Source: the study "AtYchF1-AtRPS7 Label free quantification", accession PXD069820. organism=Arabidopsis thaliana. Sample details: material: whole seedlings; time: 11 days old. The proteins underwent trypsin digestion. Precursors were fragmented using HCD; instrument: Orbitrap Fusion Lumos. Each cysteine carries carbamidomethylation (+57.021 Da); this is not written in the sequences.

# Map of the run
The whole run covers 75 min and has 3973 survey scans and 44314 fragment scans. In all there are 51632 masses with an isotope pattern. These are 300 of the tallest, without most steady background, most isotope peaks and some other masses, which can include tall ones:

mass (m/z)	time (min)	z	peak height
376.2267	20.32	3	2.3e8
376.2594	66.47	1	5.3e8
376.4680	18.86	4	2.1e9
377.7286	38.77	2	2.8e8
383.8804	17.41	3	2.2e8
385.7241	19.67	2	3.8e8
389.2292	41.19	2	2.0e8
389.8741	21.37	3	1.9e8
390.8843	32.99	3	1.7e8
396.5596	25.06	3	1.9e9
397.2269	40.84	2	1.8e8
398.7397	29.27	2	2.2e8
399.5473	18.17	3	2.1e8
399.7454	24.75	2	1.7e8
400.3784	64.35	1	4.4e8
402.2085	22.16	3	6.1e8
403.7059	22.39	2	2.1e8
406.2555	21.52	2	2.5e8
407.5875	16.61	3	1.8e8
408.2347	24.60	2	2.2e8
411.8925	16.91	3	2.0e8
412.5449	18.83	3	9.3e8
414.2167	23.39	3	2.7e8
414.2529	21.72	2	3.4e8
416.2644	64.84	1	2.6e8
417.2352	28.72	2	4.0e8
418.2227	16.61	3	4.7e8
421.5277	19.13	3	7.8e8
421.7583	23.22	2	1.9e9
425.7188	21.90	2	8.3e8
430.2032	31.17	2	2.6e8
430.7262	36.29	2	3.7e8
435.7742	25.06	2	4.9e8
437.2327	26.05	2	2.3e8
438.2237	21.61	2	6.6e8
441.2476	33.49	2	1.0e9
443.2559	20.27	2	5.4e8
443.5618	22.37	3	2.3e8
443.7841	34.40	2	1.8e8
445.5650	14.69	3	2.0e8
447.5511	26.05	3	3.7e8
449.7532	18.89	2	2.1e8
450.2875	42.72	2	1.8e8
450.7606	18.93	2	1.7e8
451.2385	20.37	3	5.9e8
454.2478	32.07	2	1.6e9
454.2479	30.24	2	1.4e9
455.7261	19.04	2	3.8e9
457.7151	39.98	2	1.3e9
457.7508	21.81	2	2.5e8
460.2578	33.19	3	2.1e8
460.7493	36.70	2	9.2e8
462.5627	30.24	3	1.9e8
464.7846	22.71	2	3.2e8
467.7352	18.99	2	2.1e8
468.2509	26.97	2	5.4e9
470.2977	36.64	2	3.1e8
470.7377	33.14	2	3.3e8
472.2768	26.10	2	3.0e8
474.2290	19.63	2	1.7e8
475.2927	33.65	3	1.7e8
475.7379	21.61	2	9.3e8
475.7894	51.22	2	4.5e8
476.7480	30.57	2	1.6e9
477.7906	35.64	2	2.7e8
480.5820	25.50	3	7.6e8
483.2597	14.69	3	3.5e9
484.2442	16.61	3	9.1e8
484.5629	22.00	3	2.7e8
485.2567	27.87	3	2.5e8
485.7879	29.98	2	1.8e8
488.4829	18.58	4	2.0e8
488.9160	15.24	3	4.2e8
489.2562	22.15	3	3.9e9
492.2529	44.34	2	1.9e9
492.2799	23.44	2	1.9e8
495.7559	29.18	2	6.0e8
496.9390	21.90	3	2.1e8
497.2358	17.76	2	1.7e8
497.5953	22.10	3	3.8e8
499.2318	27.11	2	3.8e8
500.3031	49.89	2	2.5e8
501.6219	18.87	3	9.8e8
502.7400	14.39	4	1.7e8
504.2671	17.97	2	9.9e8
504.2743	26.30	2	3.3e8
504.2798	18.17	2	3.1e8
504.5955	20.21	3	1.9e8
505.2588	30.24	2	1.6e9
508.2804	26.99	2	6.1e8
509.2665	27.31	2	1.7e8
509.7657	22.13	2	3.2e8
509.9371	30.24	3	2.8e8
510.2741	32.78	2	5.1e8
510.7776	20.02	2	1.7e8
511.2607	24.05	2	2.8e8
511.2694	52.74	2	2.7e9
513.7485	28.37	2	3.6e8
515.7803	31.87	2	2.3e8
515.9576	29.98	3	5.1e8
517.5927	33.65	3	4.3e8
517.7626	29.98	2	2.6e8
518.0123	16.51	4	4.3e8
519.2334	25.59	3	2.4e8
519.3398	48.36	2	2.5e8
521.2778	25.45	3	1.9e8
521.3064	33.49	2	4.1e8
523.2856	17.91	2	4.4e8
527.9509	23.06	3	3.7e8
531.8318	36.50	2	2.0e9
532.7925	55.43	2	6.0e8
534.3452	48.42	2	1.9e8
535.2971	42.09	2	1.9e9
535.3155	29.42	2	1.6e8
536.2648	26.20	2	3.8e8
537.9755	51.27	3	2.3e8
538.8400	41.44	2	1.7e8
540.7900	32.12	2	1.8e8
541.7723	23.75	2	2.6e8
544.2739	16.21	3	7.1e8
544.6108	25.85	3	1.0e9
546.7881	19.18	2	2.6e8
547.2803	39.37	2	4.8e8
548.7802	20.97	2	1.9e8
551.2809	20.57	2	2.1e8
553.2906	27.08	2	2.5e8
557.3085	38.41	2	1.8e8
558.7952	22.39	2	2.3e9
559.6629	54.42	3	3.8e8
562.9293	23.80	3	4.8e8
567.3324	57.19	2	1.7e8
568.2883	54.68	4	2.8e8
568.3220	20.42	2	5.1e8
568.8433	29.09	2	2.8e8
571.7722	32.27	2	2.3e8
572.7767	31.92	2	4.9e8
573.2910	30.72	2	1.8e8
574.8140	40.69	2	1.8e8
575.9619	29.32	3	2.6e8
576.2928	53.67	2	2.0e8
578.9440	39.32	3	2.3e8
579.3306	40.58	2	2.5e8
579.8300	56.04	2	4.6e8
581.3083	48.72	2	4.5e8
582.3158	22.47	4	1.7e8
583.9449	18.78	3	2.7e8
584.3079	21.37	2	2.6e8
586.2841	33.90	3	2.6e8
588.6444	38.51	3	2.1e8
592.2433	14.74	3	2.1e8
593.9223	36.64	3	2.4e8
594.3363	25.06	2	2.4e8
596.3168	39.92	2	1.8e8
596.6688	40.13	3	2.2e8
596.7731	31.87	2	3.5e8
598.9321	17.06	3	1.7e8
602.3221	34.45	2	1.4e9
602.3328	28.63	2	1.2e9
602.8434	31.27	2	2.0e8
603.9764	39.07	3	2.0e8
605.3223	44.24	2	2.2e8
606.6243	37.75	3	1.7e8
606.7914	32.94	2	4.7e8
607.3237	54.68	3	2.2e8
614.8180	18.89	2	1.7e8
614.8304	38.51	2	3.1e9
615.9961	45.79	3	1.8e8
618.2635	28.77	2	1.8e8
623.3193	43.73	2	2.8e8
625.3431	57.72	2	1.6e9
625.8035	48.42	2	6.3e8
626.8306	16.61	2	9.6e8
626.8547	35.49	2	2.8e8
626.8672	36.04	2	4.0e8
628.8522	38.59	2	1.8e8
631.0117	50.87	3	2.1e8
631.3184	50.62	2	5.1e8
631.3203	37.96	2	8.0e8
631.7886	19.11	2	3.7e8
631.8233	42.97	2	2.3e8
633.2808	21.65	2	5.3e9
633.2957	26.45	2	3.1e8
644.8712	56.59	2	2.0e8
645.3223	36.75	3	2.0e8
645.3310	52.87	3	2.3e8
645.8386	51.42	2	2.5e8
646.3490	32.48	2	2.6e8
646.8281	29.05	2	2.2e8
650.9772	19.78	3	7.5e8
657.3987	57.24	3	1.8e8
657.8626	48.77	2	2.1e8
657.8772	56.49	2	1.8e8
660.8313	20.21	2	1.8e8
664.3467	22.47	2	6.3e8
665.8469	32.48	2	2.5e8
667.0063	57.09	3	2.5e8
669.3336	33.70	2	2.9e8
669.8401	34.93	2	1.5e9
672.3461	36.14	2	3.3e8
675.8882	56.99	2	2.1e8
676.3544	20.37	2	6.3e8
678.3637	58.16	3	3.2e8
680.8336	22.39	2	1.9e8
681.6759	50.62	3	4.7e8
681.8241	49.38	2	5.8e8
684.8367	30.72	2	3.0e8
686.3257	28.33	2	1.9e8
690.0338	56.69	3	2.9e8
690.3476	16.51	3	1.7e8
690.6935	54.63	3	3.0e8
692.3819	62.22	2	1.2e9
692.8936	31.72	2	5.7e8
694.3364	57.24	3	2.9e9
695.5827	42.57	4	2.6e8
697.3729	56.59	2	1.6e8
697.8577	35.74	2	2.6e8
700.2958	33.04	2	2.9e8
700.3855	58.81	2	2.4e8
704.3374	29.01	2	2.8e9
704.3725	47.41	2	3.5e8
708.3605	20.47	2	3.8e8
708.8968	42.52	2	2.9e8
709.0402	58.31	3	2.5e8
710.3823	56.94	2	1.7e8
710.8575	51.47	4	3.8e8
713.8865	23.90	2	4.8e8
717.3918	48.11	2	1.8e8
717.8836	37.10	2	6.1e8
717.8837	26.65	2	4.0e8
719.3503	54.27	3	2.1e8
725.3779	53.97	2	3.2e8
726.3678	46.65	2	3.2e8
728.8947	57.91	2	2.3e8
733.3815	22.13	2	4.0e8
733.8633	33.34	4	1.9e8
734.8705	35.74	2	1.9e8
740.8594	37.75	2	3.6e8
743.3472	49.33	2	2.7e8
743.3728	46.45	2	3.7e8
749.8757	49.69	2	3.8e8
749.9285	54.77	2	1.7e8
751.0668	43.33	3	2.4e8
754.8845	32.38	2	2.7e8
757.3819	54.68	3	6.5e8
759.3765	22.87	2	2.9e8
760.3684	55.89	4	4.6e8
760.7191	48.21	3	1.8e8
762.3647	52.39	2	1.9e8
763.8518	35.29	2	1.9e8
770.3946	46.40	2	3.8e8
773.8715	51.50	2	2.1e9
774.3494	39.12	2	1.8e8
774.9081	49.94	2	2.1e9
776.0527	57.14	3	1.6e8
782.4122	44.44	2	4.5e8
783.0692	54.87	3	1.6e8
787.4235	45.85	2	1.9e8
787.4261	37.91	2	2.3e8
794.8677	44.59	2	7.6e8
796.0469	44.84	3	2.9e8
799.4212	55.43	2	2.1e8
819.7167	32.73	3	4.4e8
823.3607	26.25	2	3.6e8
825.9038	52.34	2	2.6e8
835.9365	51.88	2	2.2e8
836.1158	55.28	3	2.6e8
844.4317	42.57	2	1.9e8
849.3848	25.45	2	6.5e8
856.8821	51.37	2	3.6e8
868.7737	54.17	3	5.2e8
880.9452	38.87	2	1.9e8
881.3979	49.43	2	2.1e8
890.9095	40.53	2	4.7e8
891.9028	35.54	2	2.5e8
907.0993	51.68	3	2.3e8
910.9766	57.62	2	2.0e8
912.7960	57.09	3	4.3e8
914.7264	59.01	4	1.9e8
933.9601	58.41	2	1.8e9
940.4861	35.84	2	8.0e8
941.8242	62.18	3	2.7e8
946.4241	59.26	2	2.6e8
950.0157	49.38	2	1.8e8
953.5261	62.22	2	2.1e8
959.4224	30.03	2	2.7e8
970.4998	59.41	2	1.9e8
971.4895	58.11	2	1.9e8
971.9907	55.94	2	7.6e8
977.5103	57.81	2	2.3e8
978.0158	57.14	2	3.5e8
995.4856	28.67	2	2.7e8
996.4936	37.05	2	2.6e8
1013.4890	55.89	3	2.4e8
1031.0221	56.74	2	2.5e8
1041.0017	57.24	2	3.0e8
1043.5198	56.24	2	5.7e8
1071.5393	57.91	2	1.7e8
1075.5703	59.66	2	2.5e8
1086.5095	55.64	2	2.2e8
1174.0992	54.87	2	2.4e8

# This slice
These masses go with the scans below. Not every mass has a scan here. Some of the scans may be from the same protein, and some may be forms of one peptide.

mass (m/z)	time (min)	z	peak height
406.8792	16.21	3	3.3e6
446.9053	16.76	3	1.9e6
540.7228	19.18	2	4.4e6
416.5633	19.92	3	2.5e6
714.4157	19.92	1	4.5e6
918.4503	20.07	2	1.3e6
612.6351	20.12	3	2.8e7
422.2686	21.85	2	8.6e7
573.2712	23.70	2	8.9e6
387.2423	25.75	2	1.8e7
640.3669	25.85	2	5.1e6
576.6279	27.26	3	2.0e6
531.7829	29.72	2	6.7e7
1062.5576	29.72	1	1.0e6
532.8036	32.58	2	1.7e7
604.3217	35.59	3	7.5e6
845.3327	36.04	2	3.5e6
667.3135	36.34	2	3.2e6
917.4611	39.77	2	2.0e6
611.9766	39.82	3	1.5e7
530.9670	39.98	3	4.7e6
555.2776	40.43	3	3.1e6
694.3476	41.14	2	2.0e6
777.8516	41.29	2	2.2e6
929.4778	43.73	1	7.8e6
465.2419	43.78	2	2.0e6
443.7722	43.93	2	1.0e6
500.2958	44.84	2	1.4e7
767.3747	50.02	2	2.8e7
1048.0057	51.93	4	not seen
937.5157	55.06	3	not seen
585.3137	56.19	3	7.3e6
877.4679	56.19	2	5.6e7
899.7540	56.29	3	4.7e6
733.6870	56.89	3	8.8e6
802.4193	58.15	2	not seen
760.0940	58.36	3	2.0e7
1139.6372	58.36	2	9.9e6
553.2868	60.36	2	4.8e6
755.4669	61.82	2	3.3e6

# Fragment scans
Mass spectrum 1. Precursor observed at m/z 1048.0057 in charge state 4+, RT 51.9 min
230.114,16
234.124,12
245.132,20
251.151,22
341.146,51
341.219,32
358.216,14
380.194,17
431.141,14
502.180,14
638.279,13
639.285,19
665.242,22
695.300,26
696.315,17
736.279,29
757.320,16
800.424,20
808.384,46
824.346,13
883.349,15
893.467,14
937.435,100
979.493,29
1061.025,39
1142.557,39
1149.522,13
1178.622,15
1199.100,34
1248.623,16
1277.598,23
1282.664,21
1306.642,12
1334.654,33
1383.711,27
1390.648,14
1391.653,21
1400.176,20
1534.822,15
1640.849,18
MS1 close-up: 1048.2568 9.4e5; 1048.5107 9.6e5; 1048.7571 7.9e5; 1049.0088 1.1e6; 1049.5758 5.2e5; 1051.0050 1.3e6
Proposed peptide: IHEEEGIEPDQLMGDVLYYGDNHSAVVQLHGRPDVEK (99%)
Assignments: 245.132 (internal LM) | 251.151 (b(2)) | 341.146 (internal PDQ) | 341.219 (internal VQL) | 380.194 (b(3)) | 638.279 (b(5)) | 639.285 (b(11)++) | 695.300 (b(6)) | 800.424 (y(7)) | 808.384 (b(7)) | 893.467 (y(16)++) | 937.435 (b(8)) | 979.493 (y(18)++) | 1061.025 (y(19)++) | 1142.557 (y(20)++) | 1178.622 (y(10)) | 1199.100 (y(21)++) | 1248.623 (y(22)++) | 1334.654 (y(24)++) | 1390.648 (b(12)) | 1391.653 (y(25)-NH3++) | 1400.176 (y(25)++) | 1534.822 (y(14))

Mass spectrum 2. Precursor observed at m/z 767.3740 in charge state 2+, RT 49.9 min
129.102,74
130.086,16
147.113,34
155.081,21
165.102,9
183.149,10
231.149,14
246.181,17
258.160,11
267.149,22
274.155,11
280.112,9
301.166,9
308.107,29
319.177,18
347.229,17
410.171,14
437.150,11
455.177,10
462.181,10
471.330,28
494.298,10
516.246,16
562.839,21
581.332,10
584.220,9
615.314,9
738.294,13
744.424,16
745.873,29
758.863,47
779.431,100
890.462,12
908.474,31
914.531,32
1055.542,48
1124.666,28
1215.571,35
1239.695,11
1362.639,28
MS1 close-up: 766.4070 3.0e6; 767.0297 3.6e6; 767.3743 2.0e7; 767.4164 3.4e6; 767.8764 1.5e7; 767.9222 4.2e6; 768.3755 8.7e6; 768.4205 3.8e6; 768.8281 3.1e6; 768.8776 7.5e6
Proposed peptide: none found
A peptide near this m/z would explain some peaks: FFDPLGLASDPVKK [z=2] - 147.113 (y(1)) | 410.171 (b(3)) | 471.330 (y(4)) | 744.424 (y(7)) | 914.531 (y(9)) | 1124.666 (y(11)) | 1239.695 (y(12))

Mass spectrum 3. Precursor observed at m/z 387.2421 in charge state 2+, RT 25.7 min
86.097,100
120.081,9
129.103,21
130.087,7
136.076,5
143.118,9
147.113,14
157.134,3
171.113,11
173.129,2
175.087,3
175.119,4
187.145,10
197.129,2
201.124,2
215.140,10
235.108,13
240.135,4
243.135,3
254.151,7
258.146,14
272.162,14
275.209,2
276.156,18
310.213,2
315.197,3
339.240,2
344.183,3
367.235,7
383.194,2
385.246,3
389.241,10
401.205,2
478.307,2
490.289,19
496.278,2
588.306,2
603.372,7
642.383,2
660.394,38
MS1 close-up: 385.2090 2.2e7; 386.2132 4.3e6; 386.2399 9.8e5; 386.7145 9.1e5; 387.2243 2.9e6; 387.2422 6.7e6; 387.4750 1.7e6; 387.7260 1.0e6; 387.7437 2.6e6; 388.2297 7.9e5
Proposed peptide: LGITIEK (99%)
Assignments: 86.097 (imm L/I) | 129.103 (y(1)-H2O) | 130.087 (y(1)-NH3) | 143.118 (a(2)) | 147.113 (y(1)) | 171.113 (b(2)) | 187.145 (internal IT-CO) | 197.129 (internal IT-H2O) | 215.140 (internal IT) | 243.135 (internal IE) | 254.151 (internal GIT-H2O) | 258.146 (y(2)-H2O) | 272.162 (internal GIT) | 276.156 (y(2)) | 344.183 (internal TIE) | 367.235 (b(4)-H2O) | 385.246 (b(4)) | 389.241 (y(3)) | 490.289 (y(4)) | 603.372 (y(5)) | 642.383 (y(6)-H2O) | 660.394 (y(6))

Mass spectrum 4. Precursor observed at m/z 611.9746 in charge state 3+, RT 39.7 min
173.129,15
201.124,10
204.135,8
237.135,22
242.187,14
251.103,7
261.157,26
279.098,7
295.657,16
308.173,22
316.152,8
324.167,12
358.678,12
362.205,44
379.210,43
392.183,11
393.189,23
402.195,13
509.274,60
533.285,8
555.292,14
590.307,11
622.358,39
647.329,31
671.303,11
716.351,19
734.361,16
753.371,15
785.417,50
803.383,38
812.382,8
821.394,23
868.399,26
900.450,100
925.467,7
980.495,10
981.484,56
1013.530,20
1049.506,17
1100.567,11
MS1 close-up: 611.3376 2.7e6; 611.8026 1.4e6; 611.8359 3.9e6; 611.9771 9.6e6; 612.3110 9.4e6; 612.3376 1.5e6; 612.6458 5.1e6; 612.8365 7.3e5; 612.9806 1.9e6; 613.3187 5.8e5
Proposed peptide: VHAAPGGGSSLDYLFTGGK (99%)
Assignments: 173.129 (internal SL-CO) | 201.124 (internal SL) | 204.135 (y(2)) | 237.135 (b(2)) | 251.103 (internal DY-CO) | 261.157 (y(3)) | 279.098 (internal DY) | 295.657 (b(7)++) | 308.173 (b(3)) | 316.152 (internal SLD) | 324.167 (b(8)++) | 358.678 (b(9)-H2O++) | 362.205 (y(4)) | 379.210 (b(4)) | 392.183 (internal LDY) | 402.195 (b(10)-H2O++) | 509.274 (y(5)) | 533.285 (b(6)) | 590.307 (b(7)) | 622.358 (y(6)) | 647.329 (b(8)) | 716.351 (b(9)-H2O) | 734.361 (b(9)) | 785.417 (y(7)) | 803.383 (b(10)-H2O) | 821.394 (b(10)) | 900.450 (y(8)) | 1013.530 (y(9)) | 1049.506 (b(12)) | 1100.567 (y(10))

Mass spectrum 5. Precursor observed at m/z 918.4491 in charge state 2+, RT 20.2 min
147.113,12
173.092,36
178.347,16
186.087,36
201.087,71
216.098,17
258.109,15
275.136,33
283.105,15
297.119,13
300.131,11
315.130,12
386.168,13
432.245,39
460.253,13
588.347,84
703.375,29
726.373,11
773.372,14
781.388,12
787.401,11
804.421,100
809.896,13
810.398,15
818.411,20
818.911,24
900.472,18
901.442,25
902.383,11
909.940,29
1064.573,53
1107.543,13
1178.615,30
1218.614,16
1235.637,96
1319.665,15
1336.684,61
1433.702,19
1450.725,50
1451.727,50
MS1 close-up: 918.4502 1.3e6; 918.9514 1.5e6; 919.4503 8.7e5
Proposed peptide: AEGQNTGNFLTDRPSTK (95%)
Assignments: 147.113 (y(1)) | 173.092 (a(2)) | 186.087 (internal GQ) | 201.087 (b(2)) | 216.098 (internal NT) | 258.109 (b(3)) | 297.119 (internal EGQ-H2O) | 300.131 (internal GQN) | 315.130 (internal EGQ) | 386.168 (b(4)) | 432.245 (y(4)) | 588.347 (y(5)) | 703.375 (y(6)) | 781.388 (y(14)-NH3++) | 787.401 (y(7)-NH3) | 804.421 (y(7)) | 809.896 (y(15)-NH3++) | 810.398 (y(15)-NH3++ M+1) | 818.411 (y(15)++) | 818.911 (y(15)++ M+1) | 900.472 (y(8)-NH3) | 909.940 (prec-NH3++) | 1064.573 (y(9)) | 1178.615 (y(10)) | 1218.614 (y(11)-NH3) | 1235.637 (y(11)) | 1319.665 (y(12)-NH3) | 1336.684 (y(12)) | 1433.702 (y(13)-NH3) | 1450.725 (y(13)) | 1451.727 (y(13) M+1)

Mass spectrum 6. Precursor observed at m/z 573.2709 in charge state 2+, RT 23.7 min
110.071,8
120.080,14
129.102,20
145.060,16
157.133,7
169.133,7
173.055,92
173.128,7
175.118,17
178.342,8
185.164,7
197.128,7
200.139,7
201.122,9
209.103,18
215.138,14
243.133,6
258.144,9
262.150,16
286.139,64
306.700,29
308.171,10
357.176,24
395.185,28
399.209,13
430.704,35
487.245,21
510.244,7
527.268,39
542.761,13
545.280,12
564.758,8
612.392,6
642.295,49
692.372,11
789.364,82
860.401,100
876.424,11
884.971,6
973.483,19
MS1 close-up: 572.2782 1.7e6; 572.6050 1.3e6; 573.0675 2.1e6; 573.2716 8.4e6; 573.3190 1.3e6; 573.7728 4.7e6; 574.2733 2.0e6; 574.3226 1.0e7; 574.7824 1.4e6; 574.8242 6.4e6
Proposed peptide: [Carbamyl]-EIAFDQHSR (90%)
Assignments: 110.071 (imm H) | 120.080 (imm F) | 145.060 (a(1)) | 173.055 (b(1)) | 175.118 (y(1)) | 258.144 (a(2)) | 262.150 (y(2)) | 286.139 (b(2)) | 357.176 (b(3)) | 395.185 (y(6)++) | 399.209 (y(3)) | 430.704 (y(7)++) | 487.245 (y(8)++) | 510.244 (y(4)-NH3) | 527.268 (y(4)) | 564.758 (prec-NH3++) | 642.295 (y(5)) | 789.364 (y(6)) | 860.401 (y(7)) | 973.483 (y(8))

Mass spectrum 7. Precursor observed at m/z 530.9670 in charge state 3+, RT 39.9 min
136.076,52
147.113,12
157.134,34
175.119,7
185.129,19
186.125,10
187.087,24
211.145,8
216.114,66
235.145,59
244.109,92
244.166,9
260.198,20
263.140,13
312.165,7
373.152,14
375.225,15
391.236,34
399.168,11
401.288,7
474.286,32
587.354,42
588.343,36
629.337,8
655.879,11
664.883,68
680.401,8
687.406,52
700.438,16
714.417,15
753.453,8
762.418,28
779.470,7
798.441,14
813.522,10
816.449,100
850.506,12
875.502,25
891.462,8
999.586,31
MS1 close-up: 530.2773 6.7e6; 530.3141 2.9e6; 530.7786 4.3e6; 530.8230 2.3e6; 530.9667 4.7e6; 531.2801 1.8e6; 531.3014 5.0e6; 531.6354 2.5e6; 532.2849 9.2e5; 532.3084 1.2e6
Proposed peptide: YVGSGKGELIGEILR (99%)
Assignments: 136.076 (imm Y) | 175.119 (y(1)) | 235.145 (a(2)) | 263.140 (b(2)) | 401.288 (y(3)) | 587.354 (y(5)) | 655.879 (y(13)-H2O++) | 664.883 (y(13)++) | 700.438 (y(6)) | 714.417 (y(14)++) | 813.522 (y(7)) | 891.462 (b(9)) | 999.586 (y(9))
Likely interfering peptide: GWEVNVDLK [z=2] - 147.113 (y(1)) | 244.109 (b(2)) | 260.198 (y(2)) | 373.152 (b(3)) | 375.225 (y(3)) | 687.406 (y(6)) | 816.449 (y(7))

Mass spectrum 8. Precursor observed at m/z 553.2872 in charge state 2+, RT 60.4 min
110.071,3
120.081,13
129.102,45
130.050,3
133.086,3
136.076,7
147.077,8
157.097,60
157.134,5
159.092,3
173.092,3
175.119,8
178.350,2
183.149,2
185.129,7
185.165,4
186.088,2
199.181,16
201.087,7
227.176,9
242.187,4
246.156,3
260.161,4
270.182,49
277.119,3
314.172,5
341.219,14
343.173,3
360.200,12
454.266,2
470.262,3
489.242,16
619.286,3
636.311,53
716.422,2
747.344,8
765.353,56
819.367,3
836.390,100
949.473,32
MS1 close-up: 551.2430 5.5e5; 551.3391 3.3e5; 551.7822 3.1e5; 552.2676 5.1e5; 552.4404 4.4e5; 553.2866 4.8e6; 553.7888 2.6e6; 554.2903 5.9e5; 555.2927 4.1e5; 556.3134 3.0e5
Proposed peptide: [Carbamyl]-LLAEFENAR (90%)
Assignments: 120.081 (imm F) | 129.102 (a(1)) | 157.097 (b(1)) | 157.134 (internal LA-CO) | 173.092 (internal AE-CO) | 175.119 (y(1)) | 185.129 (internal LA) | 186.088 (internal NA) | 201.087 (internal AE) | 242.187 (a(2)) | 246.156 (y(2)) | 270.182 (b(2)) | 277.119 (internal EF) | 314.172 (internal LAE) | 341.219 (b(3)) | 343.173 (y(3)-NH3) | 360.200 (y(3)) | 470.262 (b(4)) | 489.242 (y(4)) | 619.286 (y(5)-NH3) | 636.311 (y(5)) | 747.344 (y(6)-H2O) | 765.353 (y(6)) | 819.367 (y(7)-NH3) | 836.390 (y(7)) | 949.473 (y(8))

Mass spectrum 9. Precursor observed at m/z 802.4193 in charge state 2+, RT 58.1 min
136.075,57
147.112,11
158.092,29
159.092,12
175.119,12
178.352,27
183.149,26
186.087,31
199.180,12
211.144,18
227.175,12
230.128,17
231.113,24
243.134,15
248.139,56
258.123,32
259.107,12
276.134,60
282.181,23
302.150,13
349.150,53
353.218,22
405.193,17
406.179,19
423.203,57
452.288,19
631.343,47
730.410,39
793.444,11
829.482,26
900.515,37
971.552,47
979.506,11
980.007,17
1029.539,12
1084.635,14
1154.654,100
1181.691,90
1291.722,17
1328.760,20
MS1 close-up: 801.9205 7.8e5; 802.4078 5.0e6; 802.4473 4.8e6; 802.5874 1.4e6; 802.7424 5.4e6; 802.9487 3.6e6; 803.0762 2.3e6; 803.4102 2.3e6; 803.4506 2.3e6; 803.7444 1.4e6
Proposed peptide: unassigned
A peptide near this m/z would explain some peaks: QFFPLAAVVGQEGIK [z=2] - 147.112 (y(1)) | 276.134 (b(2)) | 423.203 (b(3)) | 631.343 (y(6)) | 730.410 (y(7)) | 829.482 (y(8)) | 900.515 (y(9)) | 971.552 (y(10)) | 1084.635 (y(11)) | 1181.691 (y(12)) | 1328.760 (y(13))

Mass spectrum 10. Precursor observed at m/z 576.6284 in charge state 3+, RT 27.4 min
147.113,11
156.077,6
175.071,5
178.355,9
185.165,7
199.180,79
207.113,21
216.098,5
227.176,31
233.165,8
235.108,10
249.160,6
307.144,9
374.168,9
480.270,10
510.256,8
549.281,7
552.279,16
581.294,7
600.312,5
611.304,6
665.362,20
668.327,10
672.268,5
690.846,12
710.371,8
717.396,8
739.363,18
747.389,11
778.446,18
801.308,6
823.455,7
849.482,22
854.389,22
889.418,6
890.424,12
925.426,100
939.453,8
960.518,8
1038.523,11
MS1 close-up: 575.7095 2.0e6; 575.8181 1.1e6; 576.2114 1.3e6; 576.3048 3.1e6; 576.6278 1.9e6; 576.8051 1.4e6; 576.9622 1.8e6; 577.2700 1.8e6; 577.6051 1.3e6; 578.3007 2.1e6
Proposed peptide: AYLYQEDKPLTVCK (99%)
Assignments: 147.113 (y(1)) | 207.113 (a(2)) | 235.108 (b(2)) | 307.144 (y(2)) | 600.312 (y(10)-H2O++) | 690.846 (y(11)++) | 717.396 (y(6)) | 747.389 (y(12)++) | 960.518 (y(8))
Likely interfering peptide: LSQLVTEAYK [z=2] - 510.256 (y(4)) | 611.304 (y(5)) | 710.371 (y(6)) | 823.455 (y(7))

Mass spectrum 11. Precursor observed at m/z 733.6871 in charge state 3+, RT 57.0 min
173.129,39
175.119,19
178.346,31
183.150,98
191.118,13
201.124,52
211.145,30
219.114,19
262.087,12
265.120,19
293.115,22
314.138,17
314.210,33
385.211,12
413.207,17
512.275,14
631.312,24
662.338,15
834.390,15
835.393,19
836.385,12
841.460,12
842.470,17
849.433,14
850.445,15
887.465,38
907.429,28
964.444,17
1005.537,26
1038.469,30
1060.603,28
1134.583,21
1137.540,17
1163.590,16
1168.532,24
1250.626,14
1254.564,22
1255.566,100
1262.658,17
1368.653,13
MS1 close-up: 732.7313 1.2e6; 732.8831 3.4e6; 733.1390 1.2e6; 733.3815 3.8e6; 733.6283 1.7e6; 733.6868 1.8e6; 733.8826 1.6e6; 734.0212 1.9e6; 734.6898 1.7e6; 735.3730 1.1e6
Proposed peptide: TCNDVVFLLVMGDESDKTR (90%)
Assignments: 175.119 (y(1)) | 262.087 (b(2)) | 907.429 (y(8)) | 1038.469 (y(9)) | 1137.540 (y(10)) | 1250.626 (y(11))

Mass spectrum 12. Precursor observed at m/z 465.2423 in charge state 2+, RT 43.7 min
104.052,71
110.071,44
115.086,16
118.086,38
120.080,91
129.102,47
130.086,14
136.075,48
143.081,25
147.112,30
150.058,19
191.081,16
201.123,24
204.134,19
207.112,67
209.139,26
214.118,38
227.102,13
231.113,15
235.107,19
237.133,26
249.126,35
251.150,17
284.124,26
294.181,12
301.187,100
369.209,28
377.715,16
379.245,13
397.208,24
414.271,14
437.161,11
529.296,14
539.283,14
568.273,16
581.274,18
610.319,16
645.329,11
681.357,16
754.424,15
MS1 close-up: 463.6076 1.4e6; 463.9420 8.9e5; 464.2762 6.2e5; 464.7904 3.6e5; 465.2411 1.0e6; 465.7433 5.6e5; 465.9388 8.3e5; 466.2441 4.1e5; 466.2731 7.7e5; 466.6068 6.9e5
Proposed peptide: AAAAPEGLMV (99%)
Assignments: 104.052 (imm M) | 115.086 (a(2)) | 118.086 (y(1)) | 143.081 (b(2)) | 214.118 (b(3)) | 249.126 (y(2)) | 284.124 (internal PEG) | 397.208 (internal PEGL) | 568.273 (b(7)) | 645.329 (y(6)) | 681.357 (b(8))

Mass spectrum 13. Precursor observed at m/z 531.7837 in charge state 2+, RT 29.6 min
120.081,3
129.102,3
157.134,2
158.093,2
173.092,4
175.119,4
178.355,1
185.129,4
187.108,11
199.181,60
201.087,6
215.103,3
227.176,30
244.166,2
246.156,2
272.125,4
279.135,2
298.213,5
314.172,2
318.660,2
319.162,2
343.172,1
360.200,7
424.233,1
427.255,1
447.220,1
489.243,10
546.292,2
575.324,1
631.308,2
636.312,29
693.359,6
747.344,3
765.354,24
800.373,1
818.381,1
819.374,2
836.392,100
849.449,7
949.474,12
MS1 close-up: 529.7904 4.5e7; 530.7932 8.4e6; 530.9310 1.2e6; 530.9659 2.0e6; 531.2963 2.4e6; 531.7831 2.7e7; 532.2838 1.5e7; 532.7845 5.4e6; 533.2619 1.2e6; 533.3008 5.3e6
Relative to scan 8, the neutral mass is about 43.01 Da lighter. Recurring here: that scan's y(1), y(2), y(3), y(4), y(5), y(6), y(7) and y(8). Shifted by that mass: scan 8's b(2) to 227.176, b(3) to 298.213, b(4) to 427.255.
Proposed peptide: LLAEFENAR (99%)
Assignments: 120.081 (imm F) | 157.134 (internal LA-CO) | 158.093 (y(1)-NH3) | 173.092 (internal AE-CO) | 175.119 (y(1)) | 185.129 (internal LA) | 199.181 (a(2)) | 201.087 (internal AE) | 227.176 (b(2)) | 246.156 (y(2)) | 298.213 (b(3)) | 314.172 (internal LAE) | 318.660 (y(5)++) | 343.172 (y(3)-NH3) | 360.200 (y(3)) | 427.255 (b(4)) | 489.243 (y(4)) | 636.312 (y(5)) | 747.344 (y(6)-H2O) | 765.354 (y(6)) | 818.381 (y(7)-H2O) | 836.392 (y(7)) | 949.474 (y(8))
Likely interfering peptide: DVGVFVQDGK [z=2] - 215.103 (b(2)) | 272.125 (b(3)) | 319.162 (y(3)) | 447.220 (y(4)) | 546.292 (y(5)) | 693.359 (y(6)) | 849.449 (y(8))

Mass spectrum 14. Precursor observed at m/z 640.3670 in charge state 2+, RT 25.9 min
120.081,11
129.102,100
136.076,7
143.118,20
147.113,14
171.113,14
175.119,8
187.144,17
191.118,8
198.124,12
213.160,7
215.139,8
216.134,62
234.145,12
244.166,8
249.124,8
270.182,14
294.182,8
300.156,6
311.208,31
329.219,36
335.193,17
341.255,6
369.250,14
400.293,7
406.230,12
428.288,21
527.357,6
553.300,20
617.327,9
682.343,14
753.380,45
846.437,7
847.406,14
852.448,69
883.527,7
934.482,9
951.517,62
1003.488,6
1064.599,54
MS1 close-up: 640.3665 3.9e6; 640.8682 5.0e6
Proposed peptide: SKLVVAEFATSK (99%)
Assignments: 120.081 (imm F) | 129.102 (y(1)-H2O) | 143.118 (internal VA-CO) | 147.113 (y(1)) | 171.113 (internal VA) | 198.124 (b(2)-H2O) | 213.160 (internal LV) | 216.134 (b(2)) | 234.145 (y(2)) | 270.182 (internal VVA) | 300.156 (internal VAE) | 311.208 (b(3)-H2O) | 329.219 (b(3)) | 335.193 (y(3)) | 341.255 (internal KLV) | 400.293 (a(4)) | 406.230 (y(4)) | 428.288 (b(4)) | 527.357 (b(5)) | 553.300 (y(5)) | 682.343 (y(6)) | 753.380 (y(7)) | 852.448 (y(8)) | 934.482 (y(9)-NH3) | 951.517 (y(9)) | 1064.599 (y(10))

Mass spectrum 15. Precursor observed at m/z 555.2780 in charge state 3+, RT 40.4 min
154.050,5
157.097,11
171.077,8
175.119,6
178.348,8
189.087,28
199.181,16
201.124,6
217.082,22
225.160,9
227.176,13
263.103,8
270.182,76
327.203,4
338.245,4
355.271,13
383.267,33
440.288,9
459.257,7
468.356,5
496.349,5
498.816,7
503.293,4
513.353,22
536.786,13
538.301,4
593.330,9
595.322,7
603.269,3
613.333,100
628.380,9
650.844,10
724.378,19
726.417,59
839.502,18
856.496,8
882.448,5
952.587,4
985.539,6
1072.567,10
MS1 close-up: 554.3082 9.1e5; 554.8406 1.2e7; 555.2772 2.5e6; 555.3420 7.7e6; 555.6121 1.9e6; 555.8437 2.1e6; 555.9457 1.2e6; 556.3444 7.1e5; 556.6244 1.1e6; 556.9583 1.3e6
Proposed peptide: SEFDLSEEVDPIKR (99%)
Assignments: 175.119 (y(1)) | 189.087 (a(2)) | 217.082 (b(2)) | 513.353 (y(4)) | 536.786 (y(9)++) | 593.330 (y(10)++) | 628.380 (y(5)) | 650.844 (y(11)++) | 724.378 (y(12)++) | 856.496 (y(7)) | 985.539 (y(8)) | 1072.567 (y(9))
Likely interfering peptide: GVLLIGPPGTGK [z=2] - 157.097 (b(2)) | 270.182 (b(3)) | 383.267 (b(4)) | 459.257 (y(5)) | 496.349 (b(5)) | 613.333 (y(7)) | 726.417 (y(8)) | 839.502 (y(9)) | 952.587 (y(10))

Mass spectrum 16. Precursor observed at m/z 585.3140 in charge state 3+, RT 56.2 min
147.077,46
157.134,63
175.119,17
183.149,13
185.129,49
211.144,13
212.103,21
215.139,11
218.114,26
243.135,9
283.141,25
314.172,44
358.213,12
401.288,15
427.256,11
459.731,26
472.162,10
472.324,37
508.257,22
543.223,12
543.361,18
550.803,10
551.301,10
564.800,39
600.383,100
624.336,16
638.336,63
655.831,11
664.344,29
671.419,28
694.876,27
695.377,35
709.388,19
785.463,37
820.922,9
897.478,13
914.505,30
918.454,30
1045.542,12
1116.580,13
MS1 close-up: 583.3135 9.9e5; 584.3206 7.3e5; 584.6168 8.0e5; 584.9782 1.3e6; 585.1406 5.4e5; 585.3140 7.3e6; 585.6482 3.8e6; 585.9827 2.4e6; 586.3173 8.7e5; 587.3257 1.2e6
Proposed peptide: AIELPNAMENAGAALIR (99%)
Assignments: 157.134 (a(2)) | 175.119 (y(1)) | 183.149 (internal LP-CO) | 185.129 (b(2)) | 211.144 (internal LP) | 212.103 (internal PN) | 215.139 (internal IE-CO) | 243.135 (internal IE) | 283.141 (internal PNA) | 314.172 (b(3)) | 401.288 (y(3)) | 427.256 (b(4)) | 472.324 (y(4)) | 543.223 (internal PNAME) | 543.361 (y(5)) | 600.383 (y(6)) | 655.831 (y(13)-NH3++) | 664.344 (y(13)++) | 671.419 (y(7)) | 709.388 (b(7)) | 785.463 (y(8)) | 897.478 (y(9)-NH3) | 914.505 (y(9)) | 1045.542 (y(10)) | 1116.580 (y(11))

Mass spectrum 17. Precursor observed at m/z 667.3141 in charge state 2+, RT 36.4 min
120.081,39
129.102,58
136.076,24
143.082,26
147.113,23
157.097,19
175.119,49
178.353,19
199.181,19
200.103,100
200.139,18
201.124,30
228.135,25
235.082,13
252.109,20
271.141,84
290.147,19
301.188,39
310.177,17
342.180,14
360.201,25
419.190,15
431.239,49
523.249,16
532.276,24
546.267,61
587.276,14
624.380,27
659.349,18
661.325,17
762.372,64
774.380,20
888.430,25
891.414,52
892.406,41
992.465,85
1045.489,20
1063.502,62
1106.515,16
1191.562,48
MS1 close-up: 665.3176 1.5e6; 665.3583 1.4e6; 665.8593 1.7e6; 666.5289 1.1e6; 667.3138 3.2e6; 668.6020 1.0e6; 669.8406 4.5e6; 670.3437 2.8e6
Proposed peptide: [Carbamyl]-VGAATETELEDR (90%)
Assignments: 143.082 (b(1)) | 175.119 (y(1)) | 200.103 (b(2)) | 271.141 (b(3)) | 290.147 (y(2)) | 342.180 (b(4)) | 419.190 (y(3)) | 523.249 (y(9)-H2O++) | 532.276 (y(4)) | 587.276 (y(11)-H2O++) | 661.325 (y(5)) | 762.372 (y(6)) | 891.414 (y(7)) | 992.465 (y(8)) | 1045.489 (y(9)-H2O) | 1063.502 (y(9)) | 1191.562 (y(11))

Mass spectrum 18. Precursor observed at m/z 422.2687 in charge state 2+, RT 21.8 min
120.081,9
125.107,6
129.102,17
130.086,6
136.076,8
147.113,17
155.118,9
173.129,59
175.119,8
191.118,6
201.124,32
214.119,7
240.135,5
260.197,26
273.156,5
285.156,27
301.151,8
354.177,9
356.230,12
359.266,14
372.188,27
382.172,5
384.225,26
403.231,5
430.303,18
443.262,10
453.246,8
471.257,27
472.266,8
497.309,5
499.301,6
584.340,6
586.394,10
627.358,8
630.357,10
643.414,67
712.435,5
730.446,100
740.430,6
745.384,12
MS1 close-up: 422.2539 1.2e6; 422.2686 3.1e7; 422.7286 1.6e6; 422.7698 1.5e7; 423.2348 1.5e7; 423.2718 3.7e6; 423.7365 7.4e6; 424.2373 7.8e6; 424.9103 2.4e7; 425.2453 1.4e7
Proposed peptide: LSGGVAVIK (50%); else LSGGVAVLK (50%)
These differ only by I and L, which have the same mass.
Assignments (best match): 129.102 (y(1)-H2O) | 130.086 (y(1)-NH3) | 147.113 (y(1)) | 173.129 (a(2)) | 201.124 (b(2)) | 214.119 (internal GGV) | 240.135 (b(3)-H2O) | 260.197 (y(2)) | 285.156 (internal GGVA) | 301.151 (internal SGGV) | 359.266 (y(3)) | 430.303 (y(4)) | 584.340 (b(7)) | 586.394 (y(6)) | 643.414 (y(7)) | 712.435 (y(8)-H2O) | 730.446 (y(8))

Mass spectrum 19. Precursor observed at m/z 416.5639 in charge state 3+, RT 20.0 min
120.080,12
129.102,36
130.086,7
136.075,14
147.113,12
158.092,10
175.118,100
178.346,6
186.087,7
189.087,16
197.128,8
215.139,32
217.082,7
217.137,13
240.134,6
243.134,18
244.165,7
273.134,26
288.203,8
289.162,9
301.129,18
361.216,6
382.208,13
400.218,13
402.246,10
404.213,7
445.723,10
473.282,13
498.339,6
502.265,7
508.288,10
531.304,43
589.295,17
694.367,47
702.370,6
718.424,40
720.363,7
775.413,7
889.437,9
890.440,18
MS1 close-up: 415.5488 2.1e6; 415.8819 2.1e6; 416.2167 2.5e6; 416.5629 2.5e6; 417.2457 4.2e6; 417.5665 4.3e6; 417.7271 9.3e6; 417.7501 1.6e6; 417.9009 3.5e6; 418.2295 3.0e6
Proposed peptide: SEGQKPIFSVR (99%)
Assignments: 120.080 (imm F) | 158.092 (y(1)-NH3) | 175.118 (y(1)) | 189.087 (a(2)) | 217.082 (b(2)) | 361.216 (y(3)) | 508.288 (y(4)) | 718.424 (y(6))

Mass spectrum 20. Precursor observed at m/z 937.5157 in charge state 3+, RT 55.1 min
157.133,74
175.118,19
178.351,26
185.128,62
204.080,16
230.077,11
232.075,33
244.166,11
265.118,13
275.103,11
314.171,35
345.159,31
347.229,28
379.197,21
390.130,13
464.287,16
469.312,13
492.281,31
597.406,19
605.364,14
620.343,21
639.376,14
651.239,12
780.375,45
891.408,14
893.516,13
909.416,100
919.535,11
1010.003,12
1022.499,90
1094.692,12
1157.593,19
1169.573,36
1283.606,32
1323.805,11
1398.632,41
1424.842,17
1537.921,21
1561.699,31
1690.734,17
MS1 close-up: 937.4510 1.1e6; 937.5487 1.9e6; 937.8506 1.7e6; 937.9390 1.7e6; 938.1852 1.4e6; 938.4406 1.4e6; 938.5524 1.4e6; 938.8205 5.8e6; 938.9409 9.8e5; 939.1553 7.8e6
Proposed peptide: CALQNAASVAGMVLTTQAIVVDKPKPK (90%)
Assignments: 204.080 (a(2)) | 232.075 (b(2)) | 244.166 (y(2)) | 345.159 (b(3)) | 469.312 (y(4)) | 597.406 (y(5)) | 1094.692 (y(10)) | 1323.805 (y(12)) | 1424.842 (y(13)) | 1537.921 (y(14))
Likely interfering peptide: AIEYDNFIECCLTVK [z=2] - 185.128 (b(2)) | 314.171 (b(3)) | 347.229 (y(3)) | 620.343 (y(5)) | 780.375 (y(6)) | 909.416 (y(7)) | 1022.499 (y(8)) | 1169.573 (y(9)) | 1283.606 (y(10)) | 1398.632 (y(11)) | 1561.699 (y(12)) | 1690.734 (y(13))

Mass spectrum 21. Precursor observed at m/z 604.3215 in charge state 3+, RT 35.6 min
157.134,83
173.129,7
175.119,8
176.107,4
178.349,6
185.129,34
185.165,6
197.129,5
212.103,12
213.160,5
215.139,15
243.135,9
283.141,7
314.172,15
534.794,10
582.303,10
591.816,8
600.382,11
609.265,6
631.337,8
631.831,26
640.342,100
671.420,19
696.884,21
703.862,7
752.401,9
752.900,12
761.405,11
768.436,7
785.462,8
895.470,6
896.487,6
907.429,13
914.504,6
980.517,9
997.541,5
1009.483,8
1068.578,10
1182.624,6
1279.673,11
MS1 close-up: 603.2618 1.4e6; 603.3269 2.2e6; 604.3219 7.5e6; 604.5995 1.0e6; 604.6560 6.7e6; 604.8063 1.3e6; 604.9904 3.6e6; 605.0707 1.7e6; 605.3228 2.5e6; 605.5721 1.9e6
Proposed peptide: unidentified

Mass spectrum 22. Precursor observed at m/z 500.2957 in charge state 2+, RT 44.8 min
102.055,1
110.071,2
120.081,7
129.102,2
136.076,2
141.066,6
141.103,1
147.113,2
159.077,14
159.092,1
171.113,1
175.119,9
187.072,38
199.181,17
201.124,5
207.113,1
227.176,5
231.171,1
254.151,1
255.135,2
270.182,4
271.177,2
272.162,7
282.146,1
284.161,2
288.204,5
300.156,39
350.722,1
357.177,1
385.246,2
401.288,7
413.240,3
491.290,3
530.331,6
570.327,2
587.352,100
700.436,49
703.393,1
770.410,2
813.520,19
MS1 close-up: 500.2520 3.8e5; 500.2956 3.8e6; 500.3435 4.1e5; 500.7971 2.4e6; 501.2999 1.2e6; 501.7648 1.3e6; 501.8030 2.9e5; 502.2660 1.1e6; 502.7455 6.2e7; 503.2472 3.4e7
Compared with scan 7, the neutral mass is about 591.30 Da lighter. The peaks in common include that scan's y(1), y(3), y(5), y(6) and y(7). Moved by the same mass: scan 7's b(9) to 300.156 (b(3) here).
Proposed peptide: GELIGEILR (99%)
Assignments: 102.055 (imm E) | 159.077 (a(2)) | 171.113 (internal IG) | 175.119 (y(1)) | 187.072 (b(2)) | 199.181 (internal LI-CO) | 227.176 (internal LI) | 271.177 (y(2)-NH3) | 272.162 (a(3)) | 282.146 (b(3)-H2O) | 288.204 (y(2)) | 300.156 (b(3)) | 350.722 (y(6)++) | 385.246 (a(4)) | 401.288 (y(3)) | 413.240 (b(4)) | 491.290 (prec-H2O++) | 530.331 (y(4)) | 570.327 (y(5)-NH3) | 587.352 (y(5)) | 700.436 (y(6)) | 813.520 (y(7))

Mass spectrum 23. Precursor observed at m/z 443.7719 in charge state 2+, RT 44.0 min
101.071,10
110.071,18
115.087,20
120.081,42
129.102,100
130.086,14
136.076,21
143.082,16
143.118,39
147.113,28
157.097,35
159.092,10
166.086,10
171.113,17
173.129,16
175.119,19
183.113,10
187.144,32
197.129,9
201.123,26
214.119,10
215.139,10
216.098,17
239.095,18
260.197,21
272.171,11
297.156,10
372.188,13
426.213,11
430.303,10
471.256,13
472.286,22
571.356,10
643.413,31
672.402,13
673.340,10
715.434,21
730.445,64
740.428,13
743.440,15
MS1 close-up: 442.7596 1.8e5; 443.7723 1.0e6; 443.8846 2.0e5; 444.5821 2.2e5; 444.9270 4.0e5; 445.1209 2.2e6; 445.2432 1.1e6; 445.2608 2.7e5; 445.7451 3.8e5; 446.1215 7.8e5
Proposed peptide: [Carbamyl]-LSGGVAVIK (65%); else [Carbamyl]-LSGGVAVLK (20%)
These differ only by I and L, which have the same mass.
Assignments (best match): 129.102 (a(1)) | 130.086 (y(1)-NH3) | 147.113 (y(1)) | 157.097 (b(1)) | 214.119 (internal GGV) | 260.197 (y(2)) | 430.303 (y(4)) | 643.413 (y(7)) | 730.445 (y(8)) | 740.428 (b(8))

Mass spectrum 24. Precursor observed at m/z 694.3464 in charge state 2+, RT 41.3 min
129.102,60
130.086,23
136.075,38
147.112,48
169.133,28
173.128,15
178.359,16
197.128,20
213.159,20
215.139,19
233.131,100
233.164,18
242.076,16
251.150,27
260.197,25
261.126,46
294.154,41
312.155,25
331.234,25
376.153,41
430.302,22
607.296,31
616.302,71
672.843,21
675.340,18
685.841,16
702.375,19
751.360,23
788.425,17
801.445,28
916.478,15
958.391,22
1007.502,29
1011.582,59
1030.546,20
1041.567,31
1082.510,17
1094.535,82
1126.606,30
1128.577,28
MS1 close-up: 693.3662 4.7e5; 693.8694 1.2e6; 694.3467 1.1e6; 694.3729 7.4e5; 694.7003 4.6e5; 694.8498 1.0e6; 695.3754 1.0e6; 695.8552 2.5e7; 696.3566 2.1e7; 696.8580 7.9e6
Proposed peptide: [Carbamyl]-IHSGEEFDVALK (85%); else something else (15%)
Assignments: 129.102 (a(1)) | 130.086 (y(1)-NH3) | 147.112 (y(1)) | 260.197 (y(2)) | 294.154 (b(2)) | 331.234 (y(3)) | 430.302 (y(4)) | 607.296 (y(11)-H2O++) | 616.302 (y(11)++) | 958.391 (b(8)) | 1007.502 (y(9)) | 1094.535 (y(10))

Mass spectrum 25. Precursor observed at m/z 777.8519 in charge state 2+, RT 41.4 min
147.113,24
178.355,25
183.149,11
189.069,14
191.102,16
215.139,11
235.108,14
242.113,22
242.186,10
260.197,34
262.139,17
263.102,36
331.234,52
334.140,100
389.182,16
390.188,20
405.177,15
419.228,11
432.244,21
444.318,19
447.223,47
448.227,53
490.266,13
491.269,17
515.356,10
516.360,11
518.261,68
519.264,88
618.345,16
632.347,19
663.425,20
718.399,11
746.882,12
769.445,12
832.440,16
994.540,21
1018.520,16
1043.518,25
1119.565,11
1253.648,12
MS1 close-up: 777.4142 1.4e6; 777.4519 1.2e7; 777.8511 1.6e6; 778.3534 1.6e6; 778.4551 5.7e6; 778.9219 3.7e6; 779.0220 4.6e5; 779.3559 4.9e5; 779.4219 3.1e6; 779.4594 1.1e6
Proposed peptide: GMSCTWDVSVAVDK (90%)
Assignments: 147.113 (y(1)) | 189.069 (b(2)) | 262.139 (y(2)) | 432.244 (y(4)) | 618.345 (y(6)) | 832.440 (y(8)) | 1018.520 (y(9)) | 1119.565 (y(10))

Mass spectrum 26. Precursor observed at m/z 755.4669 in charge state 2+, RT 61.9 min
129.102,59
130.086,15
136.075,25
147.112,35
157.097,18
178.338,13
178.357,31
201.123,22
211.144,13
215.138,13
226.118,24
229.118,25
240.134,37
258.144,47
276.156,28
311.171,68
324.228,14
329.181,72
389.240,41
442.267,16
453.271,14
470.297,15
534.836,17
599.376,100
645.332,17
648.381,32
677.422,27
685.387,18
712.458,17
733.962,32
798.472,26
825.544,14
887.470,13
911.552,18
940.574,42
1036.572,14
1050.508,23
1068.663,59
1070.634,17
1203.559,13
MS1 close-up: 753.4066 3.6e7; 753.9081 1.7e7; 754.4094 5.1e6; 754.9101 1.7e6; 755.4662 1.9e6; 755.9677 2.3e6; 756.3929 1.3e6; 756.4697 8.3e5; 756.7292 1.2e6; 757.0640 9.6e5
Proposed peptide: [Carbamyl]-ITAIKDIIPILEK (90%)
Assignments: 129.102 (a(1)) | 130.086 (y(1)-NH3) | 147.112 (y(1)) | 157.097 (b(1)) | 201.123 (internal DI-CO) | 211.144 (internal IP) | 229.118 (internal DI) | 240.134 (b(2)-H2O) | 258.144 (b(2)) | 276.156 (y(2)) | 311.171 (b(3)-H2O) | 324.228 (internal IIP) | 329.181 (b(3)) | 389.240 (y(3)) | 442.267 (b(4)) | 453.271 (internal PILE) | 470.297 (internal IKDI) | 534.836 (y(9)++) | 599.376 (y(5)) | 677.422 (y(12)++) | 685.387 (b(6)) | 712.458 (y(6)) | 798.472 (b(7)) | 825.544 (y(7)) | 911.552 (b(8)) | 940.574 (y(8)) | 1068.663 (y(9))

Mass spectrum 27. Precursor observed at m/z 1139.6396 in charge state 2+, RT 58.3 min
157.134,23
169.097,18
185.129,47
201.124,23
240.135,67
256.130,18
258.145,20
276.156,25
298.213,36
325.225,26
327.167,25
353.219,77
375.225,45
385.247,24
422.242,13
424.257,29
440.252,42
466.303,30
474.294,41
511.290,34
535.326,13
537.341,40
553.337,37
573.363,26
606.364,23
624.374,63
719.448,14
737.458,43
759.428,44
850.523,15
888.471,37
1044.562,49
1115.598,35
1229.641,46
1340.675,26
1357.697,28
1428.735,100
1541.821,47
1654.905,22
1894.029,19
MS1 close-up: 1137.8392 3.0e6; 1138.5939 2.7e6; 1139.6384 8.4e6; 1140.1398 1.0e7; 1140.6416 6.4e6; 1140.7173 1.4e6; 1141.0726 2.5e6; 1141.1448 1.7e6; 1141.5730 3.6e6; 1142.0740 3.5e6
Proposed peptide: ALLSPAALIAQNAGVEGEVVVEK (99%)
Assignments: 157.134 (a(2)) | 169.097 (internal PA) | 185.129 (b(2)) | 201.124 (internal LS) | 240.135 (internal PAA) | 256.130 (internal SPA) | 258.145 (y(2)-H2O) | 276.156 (y(2)) | 298.213 (b(3)) | 327.167 (internal SPAA) | 353.219 (internal PAAL) | 375.225 (y(3)) | 385.247 (b(4)) | 466.303 (internal PAALI) | 474.294 (y(4)) | 535.326 (b(6)-H2O) | 537.341 (internal PAALIA) | 553.337 (b(6)) | 573.363 (y(5)) | 606.364 (b(7)-H2O) | 624.374 (b(7)) | 719.448 (b(8)-H2O) | 737.458 (b(8)) | 759.428 (y(7)) | 888.471 (y(8)) | 1044.562 (y(10)) | 1115.598 (y(11)) | 1229.641 (y(12)) | 1340.675 (y(13)-NH3) | 1357.697 (y(13)) | 1428.735 (y(14)) | 1541.821 (y(15)) | 1654.905 (y(16)) | 1894.029 (y(19))

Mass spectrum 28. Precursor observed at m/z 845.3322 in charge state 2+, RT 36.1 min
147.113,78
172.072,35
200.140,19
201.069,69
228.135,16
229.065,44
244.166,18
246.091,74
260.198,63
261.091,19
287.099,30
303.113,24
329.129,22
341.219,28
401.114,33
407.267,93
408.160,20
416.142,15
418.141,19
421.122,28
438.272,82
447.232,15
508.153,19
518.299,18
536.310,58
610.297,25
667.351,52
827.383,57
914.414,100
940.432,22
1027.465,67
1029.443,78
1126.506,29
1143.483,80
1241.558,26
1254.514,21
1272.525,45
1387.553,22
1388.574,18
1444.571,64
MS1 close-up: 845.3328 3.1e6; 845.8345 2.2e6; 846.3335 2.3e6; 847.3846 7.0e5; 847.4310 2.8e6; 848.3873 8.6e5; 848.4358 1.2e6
Proposed peptide: MNGDENDSCMEFLK (99%)
Assignments: 147.113 (y(1)) | 172.072 (internal NG) | 229.065 (b(2)-NH3) | 246.091 (b(2)) | 260.198 (y(2)) | 261.091 (internal ME) | 287.099 (internal NGD) | 303.113 (b(3)) | 401.114 (b(4)-NH3) | 407.267 (y(3)) | 408.160 (internal MEF) | 416.142 (internal NGDE) | 418.141 (b(4)) | 421.122 (internal CME) | 508.153 (internal SCME) | 518.299 (y(4)-H2O) | 536.310 (y(4)) | 667.351 (y(5)) | 827.383 (y(6)) | 914.414 (y(7)) | 1029.443 (y(8)) | 1143.483 (y(9)) | 1254.514 (y(10)-H2O) | 1272.525 (y(10)) | 1387.553 (y(11)) | 1444.571 (y(12))

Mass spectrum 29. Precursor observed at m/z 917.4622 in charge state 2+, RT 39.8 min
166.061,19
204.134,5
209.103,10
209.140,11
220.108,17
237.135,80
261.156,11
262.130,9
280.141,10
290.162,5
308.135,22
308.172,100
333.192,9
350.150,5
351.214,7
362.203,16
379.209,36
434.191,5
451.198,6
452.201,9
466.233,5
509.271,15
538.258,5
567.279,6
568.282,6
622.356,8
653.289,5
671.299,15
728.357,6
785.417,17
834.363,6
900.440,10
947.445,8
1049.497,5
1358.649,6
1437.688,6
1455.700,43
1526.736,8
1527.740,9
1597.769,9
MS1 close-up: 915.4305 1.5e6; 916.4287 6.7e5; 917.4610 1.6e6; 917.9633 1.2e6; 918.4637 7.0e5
The same neutral mass as scan 4, in a different charge state and at about the same time. The peaks in common include scan 4's b(12), y(2), y(3), y(4), y(5), y(6), y(7) and y(8).
Proposed peptide: VHAAPGGGSSLDYLFTGGK (99%)
Assignments: 204.134 (y(2)) | 209.103 (internal HA) | 209.140 (a(2)) | 237.135 (b(2)) | 261.156 (y(3)) | 280.141 (internal HAA) | 290.162 (b(3)-H2O) | 308.172 (b(3)) | 351.214 (a(4)) | 362.203 (y(4)) | 379.209 (b(4)) | 509.271 (y(5)) | 622.356 (y(6)) | 728.357 (y(15)++) | 785.417 (y(7)) | 900.440 (y(8)) | 1049.497 (b(12)) | 1358.649 (y(14)) | 1437.688 (y(15)-H2O) | 1455.700 (y(15)) | 1526.736 (y(16)) | 1527.740 (y(16) M+1) | 1597.769 (y(17))

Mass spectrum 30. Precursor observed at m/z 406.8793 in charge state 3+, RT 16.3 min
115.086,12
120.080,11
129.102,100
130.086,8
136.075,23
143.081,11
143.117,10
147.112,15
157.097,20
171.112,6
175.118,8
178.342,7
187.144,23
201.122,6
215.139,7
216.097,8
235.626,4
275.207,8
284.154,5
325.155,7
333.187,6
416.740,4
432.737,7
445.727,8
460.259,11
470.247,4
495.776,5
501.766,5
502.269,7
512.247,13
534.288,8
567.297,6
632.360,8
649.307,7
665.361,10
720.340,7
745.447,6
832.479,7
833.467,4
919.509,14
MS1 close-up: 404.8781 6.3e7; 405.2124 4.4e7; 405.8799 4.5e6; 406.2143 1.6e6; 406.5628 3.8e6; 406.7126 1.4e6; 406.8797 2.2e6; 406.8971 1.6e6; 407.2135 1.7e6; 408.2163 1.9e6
Proposed peptide: SQLGLAHSYSR (99%)
Assignments: 136.075 (imm Y) | 175.118 (y(1)) | 216.097 (b(2)) | 325.155 (y(5)++) | 445.727 (y(8)++) | 502.269 (y(9)++) | 512.247 (y(4)) | 649.307 (y(5)) | 720.340 (y(6))
Likely interfering peptide: GVAASSLEEVKK [z=3] - 147.112 (y(1)) | 157.097 (b(2)) | 275.207 (y(2)) | 632.360 (y(5)) | 745.447 (y(6)) | 832.479 (y(7)) | 919.509 (y(8))

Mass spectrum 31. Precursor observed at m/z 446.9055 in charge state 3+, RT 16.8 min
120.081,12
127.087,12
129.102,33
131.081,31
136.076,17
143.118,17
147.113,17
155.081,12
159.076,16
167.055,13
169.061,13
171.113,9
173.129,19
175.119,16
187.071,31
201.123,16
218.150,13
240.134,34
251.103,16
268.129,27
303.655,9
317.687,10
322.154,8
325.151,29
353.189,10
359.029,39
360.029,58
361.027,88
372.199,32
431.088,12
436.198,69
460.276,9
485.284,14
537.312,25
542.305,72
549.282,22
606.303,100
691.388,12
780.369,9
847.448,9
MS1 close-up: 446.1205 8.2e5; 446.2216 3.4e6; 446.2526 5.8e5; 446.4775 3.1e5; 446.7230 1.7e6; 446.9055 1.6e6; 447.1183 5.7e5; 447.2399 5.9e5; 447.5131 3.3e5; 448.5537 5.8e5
Proposed peptide: SAQHLNEVEIAK (90%)
Assignments: 129.102 (y(1)-H2O) | 131.081 (a(2)) | 147.113 (y(1)) | 159.076 (b(2)) | 201.123 (y(2)-NH3) | 218.150 (y(2)) | 460.276 (y(4)) | 780.369 (b(7))

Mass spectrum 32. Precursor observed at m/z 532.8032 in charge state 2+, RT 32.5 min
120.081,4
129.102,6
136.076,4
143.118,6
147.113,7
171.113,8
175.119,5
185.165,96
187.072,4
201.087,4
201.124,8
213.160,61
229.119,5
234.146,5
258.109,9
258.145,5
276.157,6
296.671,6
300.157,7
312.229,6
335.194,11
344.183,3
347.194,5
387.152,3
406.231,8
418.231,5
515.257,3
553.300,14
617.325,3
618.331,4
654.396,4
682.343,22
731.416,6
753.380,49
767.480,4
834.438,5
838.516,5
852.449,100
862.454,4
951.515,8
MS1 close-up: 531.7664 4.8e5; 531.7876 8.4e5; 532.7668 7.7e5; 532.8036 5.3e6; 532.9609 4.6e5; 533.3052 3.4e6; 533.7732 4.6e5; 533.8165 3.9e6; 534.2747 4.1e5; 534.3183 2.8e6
Against scan 14, the neutral mass is about 215.13 Da lighter. The peaks in common include scan 14's y(2), y(3), y(4), y(5), y(6), y(7), y(8) and y(9). Moved by the same mass: scan 14's b(4) to 213.160 (b(2) here), b(5) to 312.229 (b(3) here).
Proposed peptide: LVVAEFATSK (99%)
Assignments: 120.081 (imm F) | 129.102 (y(1)-H2O) | 143.118 (internal VA-CO) | 147.113 (y(1)) | 171.113 (internal VA) | 185.165 (a(2)) | 201.087 (internal AE) | 213.160 (b(2)) | 234.146 (y(2)) | 300.157 (internal VAE) | 312.229 (b(3)) | 335.194 (y(3)) | 406.231 (y(4)) | 553.300 (y(5)) | 682.343 (y(6)) | 753.380 (y(7)) | 834.438 (y(8)-H2O) | 852.449 (y(8)) | 951.515 (y(9))

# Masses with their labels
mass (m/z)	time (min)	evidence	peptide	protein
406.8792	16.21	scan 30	SQLGLAHSYSR	Nucleolar protein 56 (A0A7G2E185)
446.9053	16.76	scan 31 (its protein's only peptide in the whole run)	SAQHLNEVEIAK	Ecotropic viral integration site protein (A0A178VTQ0) (rests on one peptide)
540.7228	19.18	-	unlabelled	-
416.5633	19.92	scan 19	SEGQKPIFSVR	At3g15810
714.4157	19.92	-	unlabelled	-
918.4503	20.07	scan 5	AEGQNTGNFLTDRPSTK	SPR1 (or a close relative)
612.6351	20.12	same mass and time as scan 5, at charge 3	AEGQNTGNFLTDRPSTK	SPR1 (or a close relative)
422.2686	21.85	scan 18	LSGGVAVIK (I or L uncertain)	CPN60A1 (or a close relative)
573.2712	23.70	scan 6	[Carbamyl]-EIAFDQHSR	CPN60A1
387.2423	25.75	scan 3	LGITIEK	(S)-ureidoglycine aminohydrolase cupin domain-containing protein (A0A178V5V4)
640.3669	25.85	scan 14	SKLVVAEFATSK	CDSP32
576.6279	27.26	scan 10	AYLYQEDKPLTVCK	At3g15810
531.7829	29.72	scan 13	LLAEFENAR	CPN60A1
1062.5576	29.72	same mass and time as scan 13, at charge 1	LLAEFENAR	CPN60A1
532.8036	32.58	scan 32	LVVAEFATSK	CDSP32
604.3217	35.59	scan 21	unlabelled	-
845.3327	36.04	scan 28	MNGDENDSCMEFLK	CDSP32
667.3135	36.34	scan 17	[Carbamyl]-VGAATETELEDR	CPN60A1
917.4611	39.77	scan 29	VHAAPGGGSSLDYLFTGGK	SPR1
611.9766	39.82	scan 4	VHAAPGGGSSLDYLFTGGK	SPR1
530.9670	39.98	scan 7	YVGSGKGELIGEILR	CDSP32
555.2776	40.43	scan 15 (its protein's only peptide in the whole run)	SEFDLSEEVDPIKR	2,3-bisphosphoglycerate-independent phosphoglycerate mutase (F4JAF4) (rests on one peptide)
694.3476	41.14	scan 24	[Carbamyl]-IHSGEEFDVALK	CDSP32
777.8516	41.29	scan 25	GMSCTWDVSVAVDK	(S)-ureidoglycine aminohydrolase cupin domain-containing protein (A0A178V5V4)
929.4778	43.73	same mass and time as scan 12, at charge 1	AAAAPEGLMV	CPN60A1
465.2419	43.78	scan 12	AAAAPEGLMV	CPN60A1
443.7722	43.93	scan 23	[Carbamyl]-LSGGVAVIK (I or L uncertain)	CPN60A1 (or a close relative)
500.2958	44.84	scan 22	GELIGEILR	CDSP32
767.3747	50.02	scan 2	unlabelled	-
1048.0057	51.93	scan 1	IHEEEGIEPDQLMGDVLYYGDNHSAVVQLHGRPDVEK	CDSP32
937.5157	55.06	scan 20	CALQNAASVAGMVLTTQAIVVDKPKPK	CPN60A1
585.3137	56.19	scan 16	AIELPNAMENAGAALIR	CPN60A1
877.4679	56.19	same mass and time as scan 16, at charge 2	AIELPNAMENAGAALIR	CPN60A1
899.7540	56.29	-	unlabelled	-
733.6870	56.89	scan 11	TCNDVVFLLVMGDESDKTR	CDSP32
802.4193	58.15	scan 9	unlabelled	-
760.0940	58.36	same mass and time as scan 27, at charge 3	ALLSPAALIAQNAGVEGEVVVEK	CPN60A1
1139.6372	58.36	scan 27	ALLSPAALIAQNAGVEGEVVVEK	CPN60A1
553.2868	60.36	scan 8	[Carbamyl]-LLAEFENAR	CPN60A1
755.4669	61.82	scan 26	[Carbamyl]-ITAIKDIIPILEK	CPN60A1

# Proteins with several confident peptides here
- Scans 1, 7, 11, 14, 22, 24, 28 and 32: 8 peptides of Thioredoxin-like protein CDSP32, chloroplastic (CDSP32, Q9SGS4). These scans cover residues 78-89, 93-104, 121-139, 162-198, 245-258 and 280-294 of its 302 residues.
- Scans 3 and 25: 2 peptides of (S)-ureidoglycine aminohydrolase cupin domain-containing protein (AXX17_At4g11540, A0A178V5V4). These scans cover residues 46-52 and 118-131 of its 136 residues.
- Scans 4, 5 and 29: 2 peptides of Protein SPIRAL1 (SPR1, Q9SJW3). These scans cover residues 84-119 of its 119 residues. 1 of the peptides could also come from a close relative.
- Scans 6, 8, 12, 13, 16, 17, 18, 20, 23, 26 and 27: 9 peptides of Chaperonin 60 subunit alpha 1, chloroplastic (CPN60A1, P21238). These scans cover residues 50-58, 103-119, 255-263, 271-283, 416-436, 492-514, 548-574 and 577-586 of its 586 residues. 1 of the peptides could also come from a close relative.
- Scans 10 and 19: 2 peptides of Protein LURP-one-related 12 (At3g15810, Q9LVZ8). These scans cover residues 24-37 and 105-115 of its 220 residues.